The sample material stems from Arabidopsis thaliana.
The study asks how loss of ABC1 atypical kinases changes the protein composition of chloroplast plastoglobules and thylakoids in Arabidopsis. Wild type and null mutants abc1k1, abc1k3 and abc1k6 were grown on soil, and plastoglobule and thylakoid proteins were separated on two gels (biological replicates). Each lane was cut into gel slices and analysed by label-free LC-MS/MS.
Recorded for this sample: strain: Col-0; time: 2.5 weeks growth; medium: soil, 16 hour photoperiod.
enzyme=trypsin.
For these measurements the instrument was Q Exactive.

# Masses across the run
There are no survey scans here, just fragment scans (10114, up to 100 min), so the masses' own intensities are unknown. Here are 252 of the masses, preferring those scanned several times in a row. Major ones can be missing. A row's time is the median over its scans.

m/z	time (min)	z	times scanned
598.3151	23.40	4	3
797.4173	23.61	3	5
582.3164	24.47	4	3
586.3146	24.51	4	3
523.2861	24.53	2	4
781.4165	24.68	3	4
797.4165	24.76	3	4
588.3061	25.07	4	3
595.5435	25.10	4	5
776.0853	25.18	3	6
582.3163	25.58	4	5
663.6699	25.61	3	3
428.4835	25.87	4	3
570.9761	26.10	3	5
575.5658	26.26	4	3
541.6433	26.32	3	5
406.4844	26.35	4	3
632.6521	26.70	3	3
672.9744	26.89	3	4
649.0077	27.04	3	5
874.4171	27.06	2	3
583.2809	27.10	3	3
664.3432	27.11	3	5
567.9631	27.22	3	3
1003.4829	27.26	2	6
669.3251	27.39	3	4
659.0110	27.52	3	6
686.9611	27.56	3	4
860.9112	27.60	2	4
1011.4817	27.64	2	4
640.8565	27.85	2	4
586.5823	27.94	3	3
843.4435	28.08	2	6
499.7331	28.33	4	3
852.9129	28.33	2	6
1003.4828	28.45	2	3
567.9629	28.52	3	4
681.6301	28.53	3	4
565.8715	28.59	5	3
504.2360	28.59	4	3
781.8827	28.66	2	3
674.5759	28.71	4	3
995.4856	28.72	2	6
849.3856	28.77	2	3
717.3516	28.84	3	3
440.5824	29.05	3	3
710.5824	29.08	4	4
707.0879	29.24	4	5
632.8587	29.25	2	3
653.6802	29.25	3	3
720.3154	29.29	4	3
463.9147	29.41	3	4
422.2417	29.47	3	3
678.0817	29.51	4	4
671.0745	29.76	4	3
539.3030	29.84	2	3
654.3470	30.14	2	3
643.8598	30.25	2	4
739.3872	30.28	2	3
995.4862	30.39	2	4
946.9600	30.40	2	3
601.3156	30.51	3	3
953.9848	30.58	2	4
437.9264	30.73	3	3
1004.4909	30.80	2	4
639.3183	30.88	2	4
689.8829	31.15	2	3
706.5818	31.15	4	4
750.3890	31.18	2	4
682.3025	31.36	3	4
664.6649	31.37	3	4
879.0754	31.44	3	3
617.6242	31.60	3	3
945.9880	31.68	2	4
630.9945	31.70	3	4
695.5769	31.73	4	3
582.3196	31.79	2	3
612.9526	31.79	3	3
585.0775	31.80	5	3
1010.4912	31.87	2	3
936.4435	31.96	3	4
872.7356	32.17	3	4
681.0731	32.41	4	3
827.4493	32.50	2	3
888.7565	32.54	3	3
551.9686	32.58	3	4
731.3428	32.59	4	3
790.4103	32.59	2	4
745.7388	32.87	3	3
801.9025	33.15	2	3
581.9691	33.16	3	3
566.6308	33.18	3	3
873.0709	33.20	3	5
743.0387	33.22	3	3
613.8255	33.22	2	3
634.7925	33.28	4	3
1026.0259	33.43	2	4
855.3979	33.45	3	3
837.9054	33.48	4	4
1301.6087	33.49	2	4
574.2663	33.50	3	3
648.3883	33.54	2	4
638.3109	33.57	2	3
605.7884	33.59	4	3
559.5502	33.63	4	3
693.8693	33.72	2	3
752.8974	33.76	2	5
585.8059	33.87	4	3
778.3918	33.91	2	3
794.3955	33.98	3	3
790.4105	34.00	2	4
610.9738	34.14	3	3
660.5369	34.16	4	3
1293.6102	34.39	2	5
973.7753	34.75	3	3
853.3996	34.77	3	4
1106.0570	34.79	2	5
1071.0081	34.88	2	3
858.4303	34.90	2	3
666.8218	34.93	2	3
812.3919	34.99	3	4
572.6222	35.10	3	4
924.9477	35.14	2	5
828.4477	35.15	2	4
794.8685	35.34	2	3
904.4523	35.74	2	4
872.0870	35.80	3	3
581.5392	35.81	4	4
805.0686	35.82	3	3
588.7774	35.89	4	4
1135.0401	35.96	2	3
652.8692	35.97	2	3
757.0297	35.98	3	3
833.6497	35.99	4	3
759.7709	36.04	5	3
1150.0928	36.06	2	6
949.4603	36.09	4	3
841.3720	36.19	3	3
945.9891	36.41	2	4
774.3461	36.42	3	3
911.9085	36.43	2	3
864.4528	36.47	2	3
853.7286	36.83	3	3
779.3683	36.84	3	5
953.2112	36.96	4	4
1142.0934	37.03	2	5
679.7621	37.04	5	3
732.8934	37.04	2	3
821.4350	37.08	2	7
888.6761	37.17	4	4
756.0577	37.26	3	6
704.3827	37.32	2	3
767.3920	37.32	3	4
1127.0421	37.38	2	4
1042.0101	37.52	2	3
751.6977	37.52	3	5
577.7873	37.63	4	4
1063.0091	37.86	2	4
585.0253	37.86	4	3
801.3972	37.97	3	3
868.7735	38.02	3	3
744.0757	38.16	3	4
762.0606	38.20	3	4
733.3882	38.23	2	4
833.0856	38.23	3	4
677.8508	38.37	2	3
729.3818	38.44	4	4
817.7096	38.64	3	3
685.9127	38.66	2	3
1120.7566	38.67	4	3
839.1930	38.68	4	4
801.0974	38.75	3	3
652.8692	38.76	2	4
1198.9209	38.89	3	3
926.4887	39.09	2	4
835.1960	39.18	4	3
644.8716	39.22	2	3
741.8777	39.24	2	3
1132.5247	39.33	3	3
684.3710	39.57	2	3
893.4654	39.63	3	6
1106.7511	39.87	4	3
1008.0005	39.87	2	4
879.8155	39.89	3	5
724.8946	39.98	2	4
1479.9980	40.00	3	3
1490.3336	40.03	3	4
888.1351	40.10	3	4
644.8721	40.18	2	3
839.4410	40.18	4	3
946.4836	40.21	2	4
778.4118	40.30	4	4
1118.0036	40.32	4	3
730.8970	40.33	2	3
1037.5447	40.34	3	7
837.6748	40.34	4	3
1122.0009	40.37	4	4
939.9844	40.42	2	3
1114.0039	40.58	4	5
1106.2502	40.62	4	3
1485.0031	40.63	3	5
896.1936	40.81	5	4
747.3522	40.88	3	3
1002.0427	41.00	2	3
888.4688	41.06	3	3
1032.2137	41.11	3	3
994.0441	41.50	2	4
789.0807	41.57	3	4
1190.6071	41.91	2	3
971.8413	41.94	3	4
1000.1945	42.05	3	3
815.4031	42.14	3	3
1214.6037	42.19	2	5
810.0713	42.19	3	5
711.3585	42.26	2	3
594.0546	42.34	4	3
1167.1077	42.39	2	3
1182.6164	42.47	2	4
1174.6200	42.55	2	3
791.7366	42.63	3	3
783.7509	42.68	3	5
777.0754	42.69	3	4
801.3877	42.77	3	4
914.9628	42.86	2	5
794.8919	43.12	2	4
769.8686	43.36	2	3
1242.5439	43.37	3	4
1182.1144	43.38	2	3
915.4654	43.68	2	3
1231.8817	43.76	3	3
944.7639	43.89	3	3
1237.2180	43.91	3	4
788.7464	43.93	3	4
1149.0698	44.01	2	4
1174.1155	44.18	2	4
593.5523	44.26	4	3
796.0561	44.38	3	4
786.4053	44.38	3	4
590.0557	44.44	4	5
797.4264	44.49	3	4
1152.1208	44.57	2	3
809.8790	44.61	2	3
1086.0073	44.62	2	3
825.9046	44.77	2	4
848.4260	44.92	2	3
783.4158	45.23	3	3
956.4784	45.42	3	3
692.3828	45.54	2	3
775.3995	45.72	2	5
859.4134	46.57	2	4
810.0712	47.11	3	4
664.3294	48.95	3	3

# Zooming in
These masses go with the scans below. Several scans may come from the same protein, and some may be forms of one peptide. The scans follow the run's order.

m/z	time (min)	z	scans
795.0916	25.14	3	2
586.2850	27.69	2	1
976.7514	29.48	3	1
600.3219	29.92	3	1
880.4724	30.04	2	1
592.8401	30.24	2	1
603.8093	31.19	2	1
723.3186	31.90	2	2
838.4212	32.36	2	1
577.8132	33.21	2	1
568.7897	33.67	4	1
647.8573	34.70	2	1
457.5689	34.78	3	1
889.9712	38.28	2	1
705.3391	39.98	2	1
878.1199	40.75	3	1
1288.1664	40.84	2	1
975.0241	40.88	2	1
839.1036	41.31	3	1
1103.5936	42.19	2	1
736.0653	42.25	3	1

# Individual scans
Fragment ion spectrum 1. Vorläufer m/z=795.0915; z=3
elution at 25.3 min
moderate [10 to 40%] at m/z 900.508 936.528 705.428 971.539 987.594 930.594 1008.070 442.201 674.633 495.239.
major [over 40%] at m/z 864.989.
Best candidate: DSPAAAAAPDGATATKPK(+57.02)PPPIGPK
How sure: 25%
Also possible: DSPAAAAAPDGATATK(+57.02)PKPPPIGPK [10%]
The fragments leave the site open.
Assignments under the best match: 864.99 y17^2, 900.51 y18^2, 705.43 y7, 971.54 y20^2, 987.59 y9, 442.20 b5

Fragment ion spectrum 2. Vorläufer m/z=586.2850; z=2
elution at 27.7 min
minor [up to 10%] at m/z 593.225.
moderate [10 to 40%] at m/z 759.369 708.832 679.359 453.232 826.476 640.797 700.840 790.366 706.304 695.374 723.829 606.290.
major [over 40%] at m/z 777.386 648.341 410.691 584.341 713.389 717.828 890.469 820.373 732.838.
Best candidate: unknown

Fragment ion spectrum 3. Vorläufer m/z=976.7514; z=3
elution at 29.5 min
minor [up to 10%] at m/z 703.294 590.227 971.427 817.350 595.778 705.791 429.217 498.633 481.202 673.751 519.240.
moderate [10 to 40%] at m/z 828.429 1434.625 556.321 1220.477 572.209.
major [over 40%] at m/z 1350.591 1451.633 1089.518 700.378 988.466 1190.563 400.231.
Best candidate: EVSNC(+57.02)INC(+57.02)DGAGSLTC(+57.02)TTC(+57.02)QGSGVQPR
How sure: 90%
Also possible: none close
Assignments: 1350.59 y12, 1451.63 y13, 1089.52 y10, 700.38 y7, 988.47 y9, 1190.56 y11, 400.23 y3, 828.43 y8, 1434.63 y13-17, 556.32 y5, 1220.48 b11, 572.21 b5-18, 590.23 b5, 971.43 y9-17, 817.35 b7, 595.78 y11^2

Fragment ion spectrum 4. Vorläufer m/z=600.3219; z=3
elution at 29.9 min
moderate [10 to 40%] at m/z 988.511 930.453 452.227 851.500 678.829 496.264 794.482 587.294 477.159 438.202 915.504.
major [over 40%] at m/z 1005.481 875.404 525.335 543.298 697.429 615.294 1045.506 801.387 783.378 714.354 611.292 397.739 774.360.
Best candidate: AVSGHYVSFGPTAPIPAK
How sure: 90%
Also possible: none close
Assignments: 1005.48 b10, 525.34 y5, 543.30 y11^2, 697.43 y7, 615.29 b6, 801.39 b8, 783.38 b8-18, 714.35 b7, 397.74 y8^2, 930.45 b9-18, 452.23 b5, 851.50 y9, 794.48 y8, 587.29 a6

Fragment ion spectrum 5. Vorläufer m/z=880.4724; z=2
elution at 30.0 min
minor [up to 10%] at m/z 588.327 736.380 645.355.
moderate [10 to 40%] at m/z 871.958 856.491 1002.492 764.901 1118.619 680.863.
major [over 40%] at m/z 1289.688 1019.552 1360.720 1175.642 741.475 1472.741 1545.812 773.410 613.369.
Best candidate: TIGQANGVYDKPLDLR
How sure: 99%
Also possible: none close
Assignments: 1289.69 y11, 1019.55 y8, 1360.72 y12, 1175.64 y10, 741.48 y6, 1472.74 b14, 1545.81 y14, 773.41 y14^2, 613.37 y5, 871.96 precursor-17^2, 856.49 y7, 764.90 y14-17^2, 1118.62 y9, 680.86 y12^2, 588.33 y10^2, 736.38 y13-17^2, 645.36 y11^2

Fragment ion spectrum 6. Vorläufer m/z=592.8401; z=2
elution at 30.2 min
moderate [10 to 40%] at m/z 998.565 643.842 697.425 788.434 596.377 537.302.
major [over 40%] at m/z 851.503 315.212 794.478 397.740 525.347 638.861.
Relative to scan 4, the neutral mass is about 614.28 Da lighter. Recurring here: that scan's y5, y7, y8, y8^2 and y9.
Best candidate: VSFGPTAPIPAK
How sure: 99%
Also possible: none close
Assignments: 851.50 y9, 794.48 y8, 397.74 y8^2, 525.35 y5, 998.57 y10, 697.43 y7, 596.38 y6

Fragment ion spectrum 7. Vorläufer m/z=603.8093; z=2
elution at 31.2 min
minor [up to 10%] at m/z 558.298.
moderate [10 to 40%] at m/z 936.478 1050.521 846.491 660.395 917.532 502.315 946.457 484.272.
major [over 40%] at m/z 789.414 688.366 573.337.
Best candidate: GVNFTN(+0.98)AVIDR
How sure: 99%
Also possible: none close
Assignments: 789.41 y7, 688.37 y6, 573.34 y5, 936.48 y8, 1050.52 y9

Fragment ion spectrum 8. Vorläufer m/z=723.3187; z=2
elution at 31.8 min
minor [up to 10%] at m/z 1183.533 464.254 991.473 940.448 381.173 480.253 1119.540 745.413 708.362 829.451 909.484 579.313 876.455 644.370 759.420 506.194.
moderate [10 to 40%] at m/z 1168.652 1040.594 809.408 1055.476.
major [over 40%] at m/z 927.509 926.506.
Best candidate: FDGADMTEVVM(+15.99)SK
How sure: 99%
Also possible: none close
Assignments: 809.41 y7, 1055.48 y9, 1183.53 y11, 991.47 y9-64, 940.45 y8, 381.17 y3, 480.25 y4, 1119.54 y11-64, 745.41 y7-64, 708.36 y6, 579.31 y5, 876.46 y8-64, 506.19 b5

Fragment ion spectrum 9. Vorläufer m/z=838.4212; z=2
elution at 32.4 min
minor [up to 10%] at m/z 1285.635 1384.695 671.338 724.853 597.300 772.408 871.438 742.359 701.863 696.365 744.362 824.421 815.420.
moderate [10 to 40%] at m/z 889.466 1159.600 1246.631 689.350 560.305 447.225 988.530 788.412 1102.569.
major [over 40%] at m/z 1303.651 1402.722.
Best candidate: LC(+57.02)VGSGNVTVELGGGEK
How sure: 99%
Also possible: none close
Assignments: 1303.65 y14, 1402.72 y15, 889.47 y9, 1159.60 y12, 1246.63 y13, 689.35 y7, 560.31 y6, 447.23 y5, 988.53 y10, 788.41 y8, 1102.57 y11, 1285.64 y14-18, 671.34 y7-18, 701.86 y15^2

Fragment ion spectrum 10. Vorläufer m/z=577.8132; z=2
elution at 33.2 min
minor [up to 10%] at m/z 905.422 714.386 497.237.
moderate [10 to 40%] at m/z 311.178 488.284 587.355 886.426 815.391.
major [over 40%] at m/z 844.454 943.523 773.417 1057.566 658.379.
Best candidate: PNVADAVAELR
How sure: 99%
Also possible: none close
Assignments: 844.45 y8, 943.52 y9, 773.42 y7, 1057.57 y10, 488.28 y4, 587.36 y5, 497.24 b5

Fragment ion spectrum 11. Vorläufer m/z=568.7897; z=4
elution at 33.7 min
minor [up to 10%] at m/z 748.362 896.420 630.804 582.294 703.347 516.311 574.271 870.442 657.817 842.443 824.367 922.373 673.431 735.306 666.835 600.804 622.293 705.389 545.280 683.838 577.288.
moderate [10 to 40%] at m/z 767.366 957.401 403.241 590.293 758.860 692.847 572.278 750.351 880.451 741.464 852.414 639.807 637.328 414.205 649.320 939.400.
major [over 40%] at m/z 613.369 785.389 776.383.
Best candidate: AFVGNTIGQANGVYDKPLDLR and an aluminium ion in place of three protons (+23.958 Da), position not fixed by the fragments
How sure: 40%
Also possible: none close
Assignments: 613.37 y5, 785.39 y14^2, 776.38 y14-18^2, 590.29 b6, 692.85 y12^2, 572.28 b6-18, 880.45 y7, 741.46 y6, 748.36 y13-17^2, 516.31 y4, 870.44 b9-18, 683.84 y12-18^2

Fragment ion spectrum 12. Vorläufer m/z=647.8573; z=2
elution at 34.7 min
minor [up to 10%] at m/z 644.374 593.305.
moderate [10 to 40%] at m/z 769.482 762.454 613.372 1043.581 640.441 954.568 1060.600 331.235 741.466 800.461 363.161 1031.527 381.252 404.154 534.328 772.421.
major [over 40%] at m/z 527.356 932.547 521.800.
Best candidate: AYQYEIPVLAK
How sure: 99%
Also possible: none close
Assignments: 527.36 y5, 932.55 y8, 521.80 y9-18^2, 769.48 y7, 1043.58 y9-17, 640.44 y6, 1060.60 y9, 331.24 y3, 381.25 int. PVLA

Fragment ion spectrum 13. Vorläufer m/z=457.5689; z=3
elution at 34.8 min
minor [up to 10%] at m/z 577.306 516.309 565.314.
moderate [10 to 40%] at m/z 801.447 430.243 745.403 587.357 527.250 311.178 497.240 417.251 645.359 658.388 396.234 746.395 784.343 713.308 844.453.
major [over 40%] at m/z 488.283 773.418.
Compared with scan 10, this peptide measures about 216.07 Da heavier. Shared peaks include that scan's y4, y5, y7 and y8. Moved by the same mass: scan 10's b5 to 713.31 (b7 here).
Best candidate: TDPNVADAVAELR
How sure: 99%
Also possible: none close
Assignments: 488.28 y4, 773.42 y7, 587.36 y5, 527.25 b5, 417.25 y3, 658.39 y6, 784.34 b8, 713.31 b7, 844.45 y8

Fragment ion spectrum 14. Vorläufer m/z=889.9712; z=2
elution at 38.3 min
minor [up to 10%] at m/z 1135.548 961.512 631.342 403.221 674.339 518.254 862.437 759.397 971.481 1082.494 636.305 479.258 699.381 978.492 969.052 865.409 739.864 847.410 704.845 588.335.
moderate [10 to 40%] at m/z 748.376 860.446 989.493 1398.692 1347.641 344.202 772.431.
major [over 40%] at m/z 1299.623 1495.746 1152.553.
Best candidate: IGIPVFYETQIDNAAK
How sure: 99%
Also possible: none close
Assignments: 1299.62 y11, 1495.75 y13, 1152.55 y10, 748.38 y13^2, 860.45 y8, 989.49 y9, 1398.69 y12, 631.34 y6, 518.25 y5, 759.40 y7, 971.48 y9-18, 636.31 int. PVFYE, 739.86 y13-17^2

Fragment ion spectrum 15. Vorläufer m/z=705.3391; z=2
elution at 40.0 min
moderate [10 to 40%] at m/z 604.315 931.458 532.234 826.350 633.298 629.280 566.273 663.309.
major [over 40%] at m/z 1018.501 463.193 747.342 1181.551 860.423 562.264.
Best candidate: DIYSALNAVSGHY
How sure: 99%
Also possible: none close
Assignments: 1018.50 y10, 463.19 y4, 747.34 y7, 1181.55 y11, 860.42 y8, 562.26 y5, 931.46 y9, 532.23 b5-18, 633.30 y6

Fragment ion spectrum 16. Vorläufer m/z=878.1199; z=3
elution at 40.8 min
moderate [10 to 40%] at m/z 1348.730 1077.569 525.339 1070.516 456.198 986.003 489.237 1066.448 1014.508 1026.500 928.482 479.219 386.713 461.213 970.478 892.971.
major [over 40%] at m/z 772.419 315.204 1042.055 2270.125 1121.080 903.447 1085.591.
Best candidate: DIYSALNAVSGH(+57.02)YVSFGPTAPIPAK
How sure: 35%
Also possible: none close
Assignments: 315.20 y3, 1042.06 y20^2, 1121.08 y22^2, 1085.59 y11, 1077.57 y21^2, 525.34 y5, 928.48 y18^2, 479.22 b4, 892.97 y17^2

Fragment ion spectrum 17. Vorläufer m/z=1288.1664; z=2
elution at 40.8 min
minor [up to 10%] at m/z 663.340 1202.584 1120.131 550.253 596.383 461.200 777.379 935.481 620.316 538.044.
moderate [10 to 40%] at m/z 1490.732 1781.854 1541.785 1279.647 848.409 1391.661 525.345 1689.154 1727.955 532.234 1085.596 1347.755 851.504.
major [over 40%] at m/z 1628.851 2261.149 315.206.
Relative to scan 4, this peptide measures about 776.37 Da heavier. Recurring here: scan 4's y5 and y9. Moved by the same mass: scan 4's b6 to 1391.66 (b13 here), b7 to 1490.73 (b14 here), b10 to 1781.85 (b17 here).
Best candidate: DIYSALNAVSGHYVSFGPTAPIPAK
How sure: 99%
Also possible: none close
Assignments: 1628.85 y16, 2261.15 b22, 315.21 y3, 1490.73 b14, 1781.85 b17, 1541.79 y15, 1279.65 precursor-17^2, 848.41 b8, 1391.66 b13, 525.35 y5, 532.23 b5-18, 1085.60 y11, 1347.76 y13, 851.50 y9, 663.34 b6, 550.25 b5, 596.38 y6, 461.20 b4-18, 777.38 b7

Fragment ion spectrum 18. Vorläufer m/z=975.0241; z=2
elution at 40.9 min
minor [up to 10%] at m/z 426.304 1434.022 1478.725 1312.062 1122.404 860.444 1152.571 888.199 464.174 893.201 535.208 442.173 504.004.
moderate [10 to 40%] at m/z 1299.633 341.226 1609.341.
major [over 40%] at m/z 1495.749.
Relative to scan 14, this peptide measures about 170.11 Da heavier. Recurring here: that scan's y8, y10, y11 and y13.
Best candidate: LGIGIPVFYETQIDNAAK
How sure: 60%
Also possible: none close
Assignments: 1495.75 y13, 1299.63 y11, 1478.73 y13-17, 860.44 y8, 1152.57 y10

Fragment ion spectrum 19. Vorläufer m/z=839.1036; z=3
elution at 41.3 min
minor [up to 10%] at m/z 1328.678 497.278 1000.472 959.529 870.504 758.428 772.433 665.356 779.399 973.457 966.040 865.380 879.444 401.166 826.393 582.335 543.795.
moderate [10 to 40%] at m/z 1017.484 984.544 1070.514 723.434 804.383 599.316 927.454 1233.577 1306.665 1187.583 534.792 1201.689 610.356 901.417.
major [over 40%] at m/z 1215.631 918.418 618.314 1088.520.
Best candidate: IPGGATLIFDTELVAVNGEPSSEAK
How sure: 90%
Also possible: none close
Assignments: 1215.63 b12, 918.42 y9, 618.31 y6, 1088.52 y11, 1017.48 y10, 1070.51 y11-18, 723.43 b8, 804.38 y8, 1187.58 y12, 610.36 b7, 497.28 b6, 1000.47 y10-17, 870.50 b9, 401.17 int. EPSS

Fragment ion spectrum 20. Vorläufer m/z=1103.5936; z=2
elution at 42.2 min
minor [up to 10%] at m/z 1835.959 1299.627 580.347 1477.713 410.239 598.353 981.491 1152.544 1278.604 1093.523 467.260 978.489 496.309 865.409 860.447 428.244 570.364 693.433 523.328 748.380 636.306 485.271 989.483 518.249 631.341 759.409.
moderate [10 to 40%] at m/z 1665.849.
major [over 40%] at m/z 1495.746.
Compared with scan 14, this peptide measures about 427.24 Da heavier. Shared peaks include scan 14's y6, y7, y8, y9, y10, y11, y13 and y13^2.
Best candidate: SVALGIGIPVFYETQIDNAAK
How sure: 99%
Also possible: none close
Assignments: 1495.75 y13, 1665.85 y15, 1835.96 y17, 1299.63 y11, 580.35 b7-18, 1477.71 y13-18, 410.24 b5-18, 598.35 b7, 1152.54 y10, 860.45 y8, 428.24 b5, 570.36 a7, 693.43 b8-18, 523.33 b6-18, 748.38 y13^2, 636.31 int. PVFYE, 989.48 y9, 518.25 y5, 631.34 y6, 759.41 y7

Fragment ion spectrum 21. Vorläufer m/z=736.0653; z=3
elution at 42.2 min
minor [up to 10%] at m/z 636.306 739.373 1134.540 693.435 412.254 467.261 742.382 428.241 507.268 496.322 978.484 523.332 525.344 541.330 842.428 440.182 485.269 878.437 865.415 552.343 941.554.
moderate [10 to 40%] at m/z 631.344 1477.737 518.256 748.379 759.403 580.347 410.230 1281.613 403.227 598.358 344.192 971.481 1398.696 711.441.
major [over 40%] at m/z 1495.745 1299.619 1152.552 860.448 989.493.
Same neutral mass as scan 20, in a different charge state and at about the same time. Shared peaks include that scan's y6, y7, y8, y9, y10, y11, y13 and y13^2.
Best candidate: SVALGIGIPVFYETQIDNAAK
How sure: 99%
Also possible: none close
Assignments: 1495.75 y13, 1299.62 y11, 1152.55 y10, 860.45 y8, 989.49 y9, 631.34 y6, 1477.74 y13-18, 518.26 y5, 748.38 y13^2, 759.40 y7, 580.35 b7-18, 1281.61 y11-18, 403.23 y4, 598.36 b7, 971.48 y9-18, 1398.70 y12, 711.44 b8, 636.31 int. PVFYE, 739.37 y13-18^2, 1134.54 y10-18, 693.44 b8-18, 742.38 y7-17, 523.33 b6-18, 541.33 b6, 842.43 y8-18, 440.18 int. FYE

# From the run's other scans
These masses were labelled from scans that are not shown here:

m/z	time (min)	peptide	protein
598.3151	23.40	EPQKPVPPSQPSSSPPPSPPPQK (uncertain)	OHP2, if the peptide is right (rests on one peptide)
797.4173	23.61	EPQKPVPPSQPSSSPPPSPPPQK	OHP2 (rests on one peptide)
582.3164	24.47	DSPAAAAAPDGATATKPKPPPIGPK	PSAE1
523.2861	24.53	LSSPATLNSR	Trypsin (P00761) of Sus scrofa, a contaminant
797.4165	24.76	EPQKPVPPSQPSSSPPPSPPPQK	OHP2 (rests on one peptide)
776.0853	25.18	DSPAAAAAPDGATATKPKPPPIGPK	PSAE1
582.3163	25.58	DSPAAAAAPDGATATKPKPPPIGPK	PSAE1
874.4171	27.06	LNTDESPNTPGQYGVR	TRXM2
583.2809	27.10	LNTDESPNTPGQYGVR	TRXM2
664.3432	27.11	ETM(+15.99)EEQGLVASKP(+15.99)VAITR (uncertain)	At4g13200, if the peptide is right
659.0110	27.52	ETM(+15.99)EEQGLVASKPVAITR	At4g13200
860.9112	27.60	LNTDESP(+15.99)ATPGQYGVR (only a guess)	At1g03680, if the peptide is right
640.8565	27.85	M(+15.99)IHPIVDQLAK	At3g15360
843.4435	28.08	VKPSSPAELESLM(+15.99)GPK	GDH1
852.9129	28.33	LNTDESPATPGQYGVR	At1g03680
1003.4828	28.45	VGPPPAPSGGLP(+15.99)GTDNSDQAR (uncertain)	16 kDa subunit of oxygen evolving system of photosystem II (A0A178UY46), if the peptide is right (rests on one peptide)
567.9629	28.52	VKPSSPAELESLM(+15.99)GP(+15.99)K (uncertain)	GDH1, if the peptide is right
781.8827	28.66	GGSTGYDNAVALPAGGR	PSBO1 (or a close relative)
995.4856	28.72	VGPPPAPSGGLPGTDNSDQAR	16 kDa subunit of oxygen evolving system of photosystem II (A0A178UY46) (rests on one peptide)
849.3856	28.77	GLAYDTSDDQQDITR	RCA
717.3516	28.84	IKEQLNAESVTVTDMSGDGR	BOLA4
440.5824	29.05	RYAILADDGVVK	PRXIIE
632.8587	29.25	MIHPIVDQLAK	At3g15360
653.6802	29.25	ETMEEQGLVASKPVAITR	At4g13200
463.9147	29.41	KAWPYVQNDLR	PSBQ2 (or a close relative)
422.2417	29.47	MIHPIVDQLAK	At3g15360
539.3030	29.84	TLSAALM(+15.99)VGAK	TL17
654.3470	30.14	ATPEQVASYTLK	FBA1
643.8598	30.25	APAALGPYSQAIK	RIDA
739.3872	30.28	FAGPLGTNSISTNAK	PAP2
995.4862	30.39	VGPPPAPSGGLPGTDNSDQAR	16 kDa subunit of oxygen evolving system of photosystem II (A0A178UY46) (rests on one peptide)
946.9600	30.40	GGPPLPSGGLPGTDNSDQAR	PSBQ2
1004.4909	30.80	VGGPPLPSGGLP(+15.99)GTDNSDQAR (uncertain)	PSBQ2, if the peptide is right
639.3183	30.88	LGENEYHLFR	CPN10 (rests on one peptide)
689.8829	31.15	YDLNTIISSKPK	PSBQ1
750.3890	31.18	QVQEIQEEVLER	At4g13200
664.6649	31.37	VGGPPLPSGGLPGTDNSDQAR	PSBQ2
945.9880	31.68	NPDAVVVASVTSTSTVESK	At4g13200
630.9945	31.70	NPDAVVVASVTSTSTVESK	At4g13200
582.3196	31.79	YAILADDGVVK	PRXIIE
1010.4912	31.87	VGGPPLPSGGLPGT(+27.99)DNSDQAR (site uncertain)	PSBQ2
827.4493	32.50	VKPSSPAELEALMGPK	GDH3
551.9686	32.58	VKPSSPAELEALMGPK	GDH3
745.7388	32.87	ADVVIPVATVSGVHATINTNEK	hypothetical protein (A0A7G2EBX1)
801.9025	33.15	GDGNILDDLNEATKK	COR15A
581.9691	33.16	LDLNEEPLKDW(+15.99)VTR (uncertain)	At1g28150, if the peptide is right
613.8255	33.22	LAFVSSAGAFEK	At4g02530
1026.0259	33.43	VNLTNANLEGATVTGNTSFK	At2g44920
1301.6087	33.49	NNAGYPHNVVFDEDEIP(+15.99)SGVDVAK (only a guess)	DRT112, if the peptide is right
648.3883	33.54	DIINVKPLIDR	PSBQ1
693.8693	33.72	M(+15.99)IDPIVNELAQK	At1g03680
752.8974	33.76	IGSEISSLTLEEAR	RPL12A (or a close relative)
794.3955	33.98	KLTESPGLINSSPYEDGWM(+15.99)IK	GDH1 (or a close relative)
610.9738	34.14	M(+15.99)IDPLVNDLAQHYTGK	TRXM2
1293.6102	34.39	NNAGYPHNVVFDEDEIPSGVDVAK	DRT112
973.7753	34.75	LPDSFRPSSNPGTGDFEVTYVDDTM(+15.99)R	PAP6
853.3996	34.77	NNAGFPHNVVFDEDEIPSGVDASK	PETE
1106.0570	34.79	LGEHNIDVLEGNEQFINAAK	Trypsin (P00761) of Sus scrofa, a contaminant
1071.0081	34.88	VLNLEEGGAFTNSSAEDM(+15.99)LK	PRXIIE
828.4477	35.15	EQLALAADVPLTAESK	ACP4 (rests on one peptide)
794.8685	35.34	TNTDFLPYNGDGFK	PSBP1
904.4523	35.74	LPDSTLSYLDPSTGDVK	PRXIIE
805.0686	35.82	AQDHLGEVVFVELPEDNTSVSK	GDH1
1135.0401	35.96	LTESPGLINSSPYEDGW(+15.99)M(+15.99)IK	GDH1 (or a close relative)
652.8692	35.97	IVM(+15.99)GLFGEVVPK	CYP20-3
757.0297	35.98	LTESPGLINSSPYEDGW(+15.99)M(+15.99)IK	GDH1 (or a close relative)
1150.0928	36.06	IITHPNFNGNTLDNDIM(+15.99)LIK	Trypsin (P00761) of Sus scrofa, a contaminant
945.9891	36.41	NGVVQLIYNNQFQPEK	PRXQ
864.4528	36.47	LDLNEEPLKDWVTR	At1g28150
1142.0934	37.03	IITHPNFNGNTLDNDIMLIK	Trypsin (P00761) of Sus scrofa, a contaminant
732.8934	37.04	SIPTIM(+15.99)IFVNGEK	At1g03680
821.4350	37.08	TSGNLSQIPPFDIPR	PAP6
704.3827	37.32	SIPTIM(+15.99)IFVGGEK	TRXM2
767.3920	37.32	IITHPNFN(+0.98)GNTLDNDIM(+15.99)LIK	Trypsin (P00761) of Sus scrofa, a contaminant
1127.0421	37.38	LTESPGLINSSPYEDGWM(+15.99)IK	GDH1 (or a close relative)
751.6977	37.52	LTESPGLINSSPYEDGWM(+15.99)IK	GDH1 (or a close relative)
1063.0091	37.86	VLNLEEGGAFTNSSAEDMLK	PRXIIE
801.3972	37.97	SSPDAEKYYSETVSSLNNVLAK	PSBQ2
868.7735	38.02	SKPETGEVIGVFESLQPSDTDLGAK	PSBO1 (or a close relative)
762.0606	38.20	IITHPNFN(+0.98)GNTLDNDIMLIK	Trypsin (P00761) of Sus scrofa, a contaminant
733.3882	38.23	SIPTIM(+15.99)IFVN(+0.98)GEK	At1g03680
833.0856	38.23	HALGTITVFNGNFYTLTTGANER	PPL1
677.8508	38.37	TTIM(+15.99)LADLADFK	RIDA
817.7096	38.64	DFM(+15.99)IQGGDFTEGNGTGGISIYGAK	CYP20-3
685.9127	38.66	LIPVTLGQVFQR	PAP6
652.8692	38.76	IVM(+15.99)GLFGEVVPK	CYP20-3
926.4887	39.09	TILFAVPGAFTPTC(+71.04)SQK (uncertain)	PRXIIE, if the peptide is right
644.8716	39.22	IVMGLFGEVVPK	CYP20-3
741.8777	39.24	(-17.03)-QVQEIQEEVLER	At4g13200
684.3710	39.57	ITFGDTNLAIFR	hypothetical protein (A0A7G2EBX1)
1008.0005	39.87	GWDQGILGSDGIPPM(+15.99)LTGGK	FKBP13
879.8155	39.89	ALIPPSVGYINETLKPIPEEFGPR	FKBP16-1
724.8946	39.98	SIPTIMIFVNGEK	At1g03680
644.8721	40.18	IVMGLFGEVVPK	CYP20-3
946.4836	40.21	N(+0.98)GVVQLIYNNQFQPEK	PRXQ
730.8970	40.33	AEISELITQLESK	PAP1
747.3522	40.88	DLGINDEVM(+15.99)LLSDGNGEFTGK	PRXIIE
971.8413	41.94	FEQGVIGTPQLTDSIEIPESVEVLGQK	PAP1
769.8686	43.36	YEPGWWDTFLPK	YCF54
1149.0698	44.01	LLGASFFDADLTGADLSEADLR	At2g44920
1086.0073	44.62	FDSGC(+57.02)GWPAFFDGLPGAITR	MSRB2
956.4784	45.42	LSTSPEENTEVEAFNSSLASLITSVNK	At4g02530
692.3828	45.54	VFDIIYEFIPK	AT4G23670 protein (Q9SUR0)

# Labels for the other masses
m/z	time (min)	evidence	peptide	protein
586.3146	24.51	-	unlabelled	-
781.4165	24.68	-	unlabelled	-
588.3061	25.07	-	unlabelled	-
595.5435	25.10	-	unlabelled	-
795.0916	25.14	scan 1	DSPAAAAAPDGATATKPK(+57.02)PPPIGPK (only a guess)	PSAE1, if the peptide is right
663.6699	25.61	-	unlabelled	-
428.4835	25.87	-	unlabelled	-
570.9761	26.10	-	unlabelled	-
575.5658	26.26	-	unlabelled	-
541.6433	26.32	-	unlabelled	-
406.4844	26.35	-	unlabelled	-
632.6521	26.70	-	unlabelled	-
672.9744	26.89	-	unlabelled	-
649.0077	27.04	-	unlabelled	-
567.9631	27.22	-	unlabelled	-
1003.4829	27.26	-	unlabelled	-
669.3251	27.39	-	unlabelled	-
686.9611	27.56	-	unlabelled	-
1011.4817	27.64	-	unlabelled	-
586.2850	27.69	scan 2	unlabelled	-
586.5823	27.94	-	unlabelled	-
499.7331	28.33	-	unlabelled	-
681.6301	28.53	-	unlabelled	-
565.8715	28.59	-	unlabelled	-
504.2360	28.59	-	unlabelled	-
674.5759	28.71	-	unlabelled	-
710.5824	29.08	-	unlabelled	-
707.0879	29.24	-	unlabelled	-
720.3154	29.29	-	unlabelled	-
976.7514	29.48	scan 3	EVSNC(+57.02)INC(+57.02)DGAGSLTC(+57.02)TTC(+57.02)QGSGVQPR	LQY1
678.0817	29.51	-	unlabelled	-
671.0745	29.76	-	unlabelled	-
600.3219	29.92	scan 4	AVSGHYVSFGPTAPIPAK	PSB27-1
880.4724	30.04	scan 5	TIGQANGVYDKPLDLR	TL17
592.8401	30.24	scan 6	VSFGPTAPIPAK	PSB27-1
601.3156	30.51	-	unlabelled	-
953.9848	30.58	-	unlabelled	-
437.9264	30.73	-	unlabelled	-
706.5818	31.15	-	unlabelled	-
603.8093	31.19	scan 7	GVNFTN(+0.98)AVIDR	TL17
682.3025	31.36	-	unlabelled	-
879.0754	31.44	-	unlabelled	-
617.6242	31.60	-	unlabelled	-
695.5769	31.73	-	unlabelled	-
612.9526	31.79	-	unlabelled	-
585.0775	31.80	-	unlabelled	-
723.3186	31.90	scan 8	FDGADMTEVVM(+15.99)SK	TL17
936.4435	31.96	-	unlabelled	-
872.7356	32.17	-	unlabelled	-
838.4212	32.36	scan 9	LC(+57.02)VGSGNVTVELGGGEK	LQY1
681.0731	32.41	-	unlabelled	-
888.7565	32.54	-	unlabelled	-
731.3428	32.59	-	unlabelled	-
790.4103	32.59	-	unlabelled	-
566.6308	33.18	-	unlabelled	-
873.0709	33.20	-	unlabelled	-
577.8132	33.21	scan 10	PNVADAVAELR	PSB27-1
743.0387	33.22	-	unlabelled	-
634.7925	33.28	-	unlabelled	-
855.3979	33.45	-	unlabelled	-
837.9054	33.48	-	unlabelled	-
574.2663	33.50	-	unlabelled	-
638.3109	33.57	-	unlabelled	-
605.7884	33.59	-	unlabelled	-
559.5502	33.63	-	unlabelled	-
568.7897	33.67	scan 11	AFVGNTIGQANGVYDKPLDLR with an aluminium ion in place of three protons (+23.958 Da); the site is not settled (only a guess)	TL17, if the peptide is right
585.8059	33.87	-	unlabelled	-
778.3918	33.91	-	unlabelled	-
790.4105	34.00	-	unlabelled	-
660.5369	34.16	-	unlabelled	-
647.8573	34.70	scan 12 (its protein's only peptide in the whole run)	AYQYEIPVLAK	Glutaredoxin-like protein (A0A7G2F1Y6) (rests on one peptide)
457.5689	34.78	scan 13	TDPNVADAVAELR	PSB27-1
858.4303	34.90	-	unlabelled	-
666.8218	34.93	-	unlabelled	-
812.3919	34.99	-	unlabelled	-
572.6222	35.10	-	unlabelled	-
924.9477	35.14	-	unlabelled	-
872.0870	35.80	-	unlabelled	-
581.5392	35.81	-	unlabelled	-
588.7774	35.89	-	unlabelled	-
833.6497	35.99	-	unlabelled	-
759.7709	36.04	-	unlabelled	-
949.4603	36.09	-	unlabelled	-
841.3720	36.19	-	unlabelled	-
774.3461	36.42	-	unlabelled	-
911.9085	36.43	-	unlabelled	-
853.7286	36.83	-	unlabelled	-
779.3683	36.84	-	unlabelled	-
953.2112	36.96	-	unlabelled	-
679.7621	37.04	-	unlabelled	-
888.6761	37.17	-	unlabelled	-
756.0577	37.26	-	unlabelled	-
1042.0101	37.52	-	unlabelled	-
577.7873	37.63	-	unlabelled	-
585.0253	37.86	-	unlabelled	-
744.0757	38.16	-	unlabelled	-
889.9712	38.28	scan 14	IGIPVFYETQIDNAAK	LQY1
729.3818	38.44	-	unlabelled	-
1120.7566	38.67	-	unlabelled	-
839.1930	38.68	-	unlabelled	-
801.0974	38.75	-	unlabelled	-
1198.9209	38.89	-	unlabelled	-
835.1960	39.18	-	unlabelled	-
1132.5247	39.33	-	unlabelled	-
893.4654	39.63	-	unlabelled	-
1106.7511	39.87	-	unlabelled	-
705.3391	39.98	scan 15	DIYSALNAVSGHY	PSB27-1
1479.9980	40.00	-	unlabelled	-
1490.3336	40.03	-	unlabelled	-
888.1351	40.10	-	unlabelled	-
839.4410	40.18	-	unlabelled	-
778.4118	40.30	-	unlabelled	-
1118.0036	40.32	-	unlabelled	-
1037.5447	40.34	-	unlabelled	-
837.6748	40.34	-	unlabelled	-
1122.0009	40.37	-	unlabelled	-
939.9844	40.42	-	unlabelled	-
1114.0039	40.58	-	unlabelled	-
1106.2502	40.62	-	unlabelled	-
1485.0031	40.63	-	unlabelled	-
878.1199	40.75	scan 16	DIYSALNAVSGH(+57.02)YVSFGPTAPIPAK (only a guess)	PSB27-1, if the peptide is right
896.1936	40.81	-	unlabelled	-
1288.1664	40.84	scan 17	DIYSALNAVSGHYVSFGPTAPIPAK	PSB27-1
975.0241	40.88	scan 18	LGIGIPVFYETQIDNAAK (uncertain)	LQY1, if the peptide is right
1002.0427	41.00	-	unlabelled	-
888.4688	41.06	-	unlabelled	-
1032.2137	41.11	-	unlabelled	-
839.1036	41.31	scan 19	IPGGATLIFDTELVAVNGEPSSEAK	FKBP15-1
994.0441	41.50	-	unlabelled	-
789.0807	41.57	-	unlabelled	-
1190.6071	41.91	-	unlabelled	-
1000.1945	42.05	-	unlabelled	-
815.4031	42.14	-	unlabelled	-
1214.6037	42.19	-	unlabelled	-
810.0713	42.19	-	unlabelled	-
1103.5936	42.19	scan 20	SVALGIGIPVFYETQIDNAAK	LQY1
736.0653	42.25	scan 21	SVALGIGIPVFYETQIDNAAK	LQY1
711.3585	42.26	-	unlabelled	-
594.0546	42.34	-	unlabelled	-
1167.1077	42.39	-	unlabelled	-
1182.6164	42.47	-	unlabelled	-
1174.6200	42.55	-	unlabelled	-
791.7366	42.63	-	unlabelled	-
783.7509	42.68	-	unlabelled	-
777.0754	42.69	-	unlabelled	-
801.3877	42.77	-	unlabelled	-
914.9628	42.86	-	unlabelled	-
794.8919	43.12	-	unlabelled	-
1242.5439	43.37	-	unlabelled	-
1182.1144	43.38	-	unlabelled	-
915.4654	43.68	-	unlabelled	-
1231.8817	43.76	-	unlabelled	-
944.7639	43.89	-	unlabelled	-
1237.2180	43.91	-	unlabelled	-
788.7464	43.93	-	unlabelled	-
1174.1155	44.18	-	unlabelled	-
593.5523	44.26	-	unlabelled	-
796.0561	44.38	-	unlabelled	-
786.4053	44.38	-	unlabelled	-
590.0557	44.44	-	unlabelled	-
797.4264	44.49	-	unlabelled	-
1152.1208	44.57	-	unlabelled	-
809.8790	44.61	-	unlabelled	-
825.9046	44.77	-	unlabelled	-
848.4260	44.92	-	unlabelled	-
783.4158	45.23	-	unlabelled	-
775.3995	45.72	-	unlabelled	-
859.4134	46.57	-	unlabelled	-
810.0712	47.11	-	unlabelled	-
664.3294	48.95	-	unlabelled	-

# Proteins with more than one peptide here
- Scans 3, 9, 14, 20 and 21: 4 peptides of Protein disulfide-isomerase LQY1, chloroplastic (LQY1, Q8GSJ6). These scans cover residues 60-80 and 100-143 of its 154 residues. Scan 18 may belong here too.
- Scans 4, 6, 10, 13, 15 and 17: 6 peptides of Photosystem II repair protein PSB27-H1, chloroplastic (PSB27-1, Q9LR64). These scans cover residues 94-106 and 130-154 of its 174 residues. Scan 16 may belong here too.
- Scans 5, 7 and 8: 3 peptides of Thylakoid lumenal 17.4 kDa protein, chloroplastic (TL17, P81760). These scans cover residues 100-115, 141-153 and 163-173 of its 236 residues. Scan 11 may belong here too.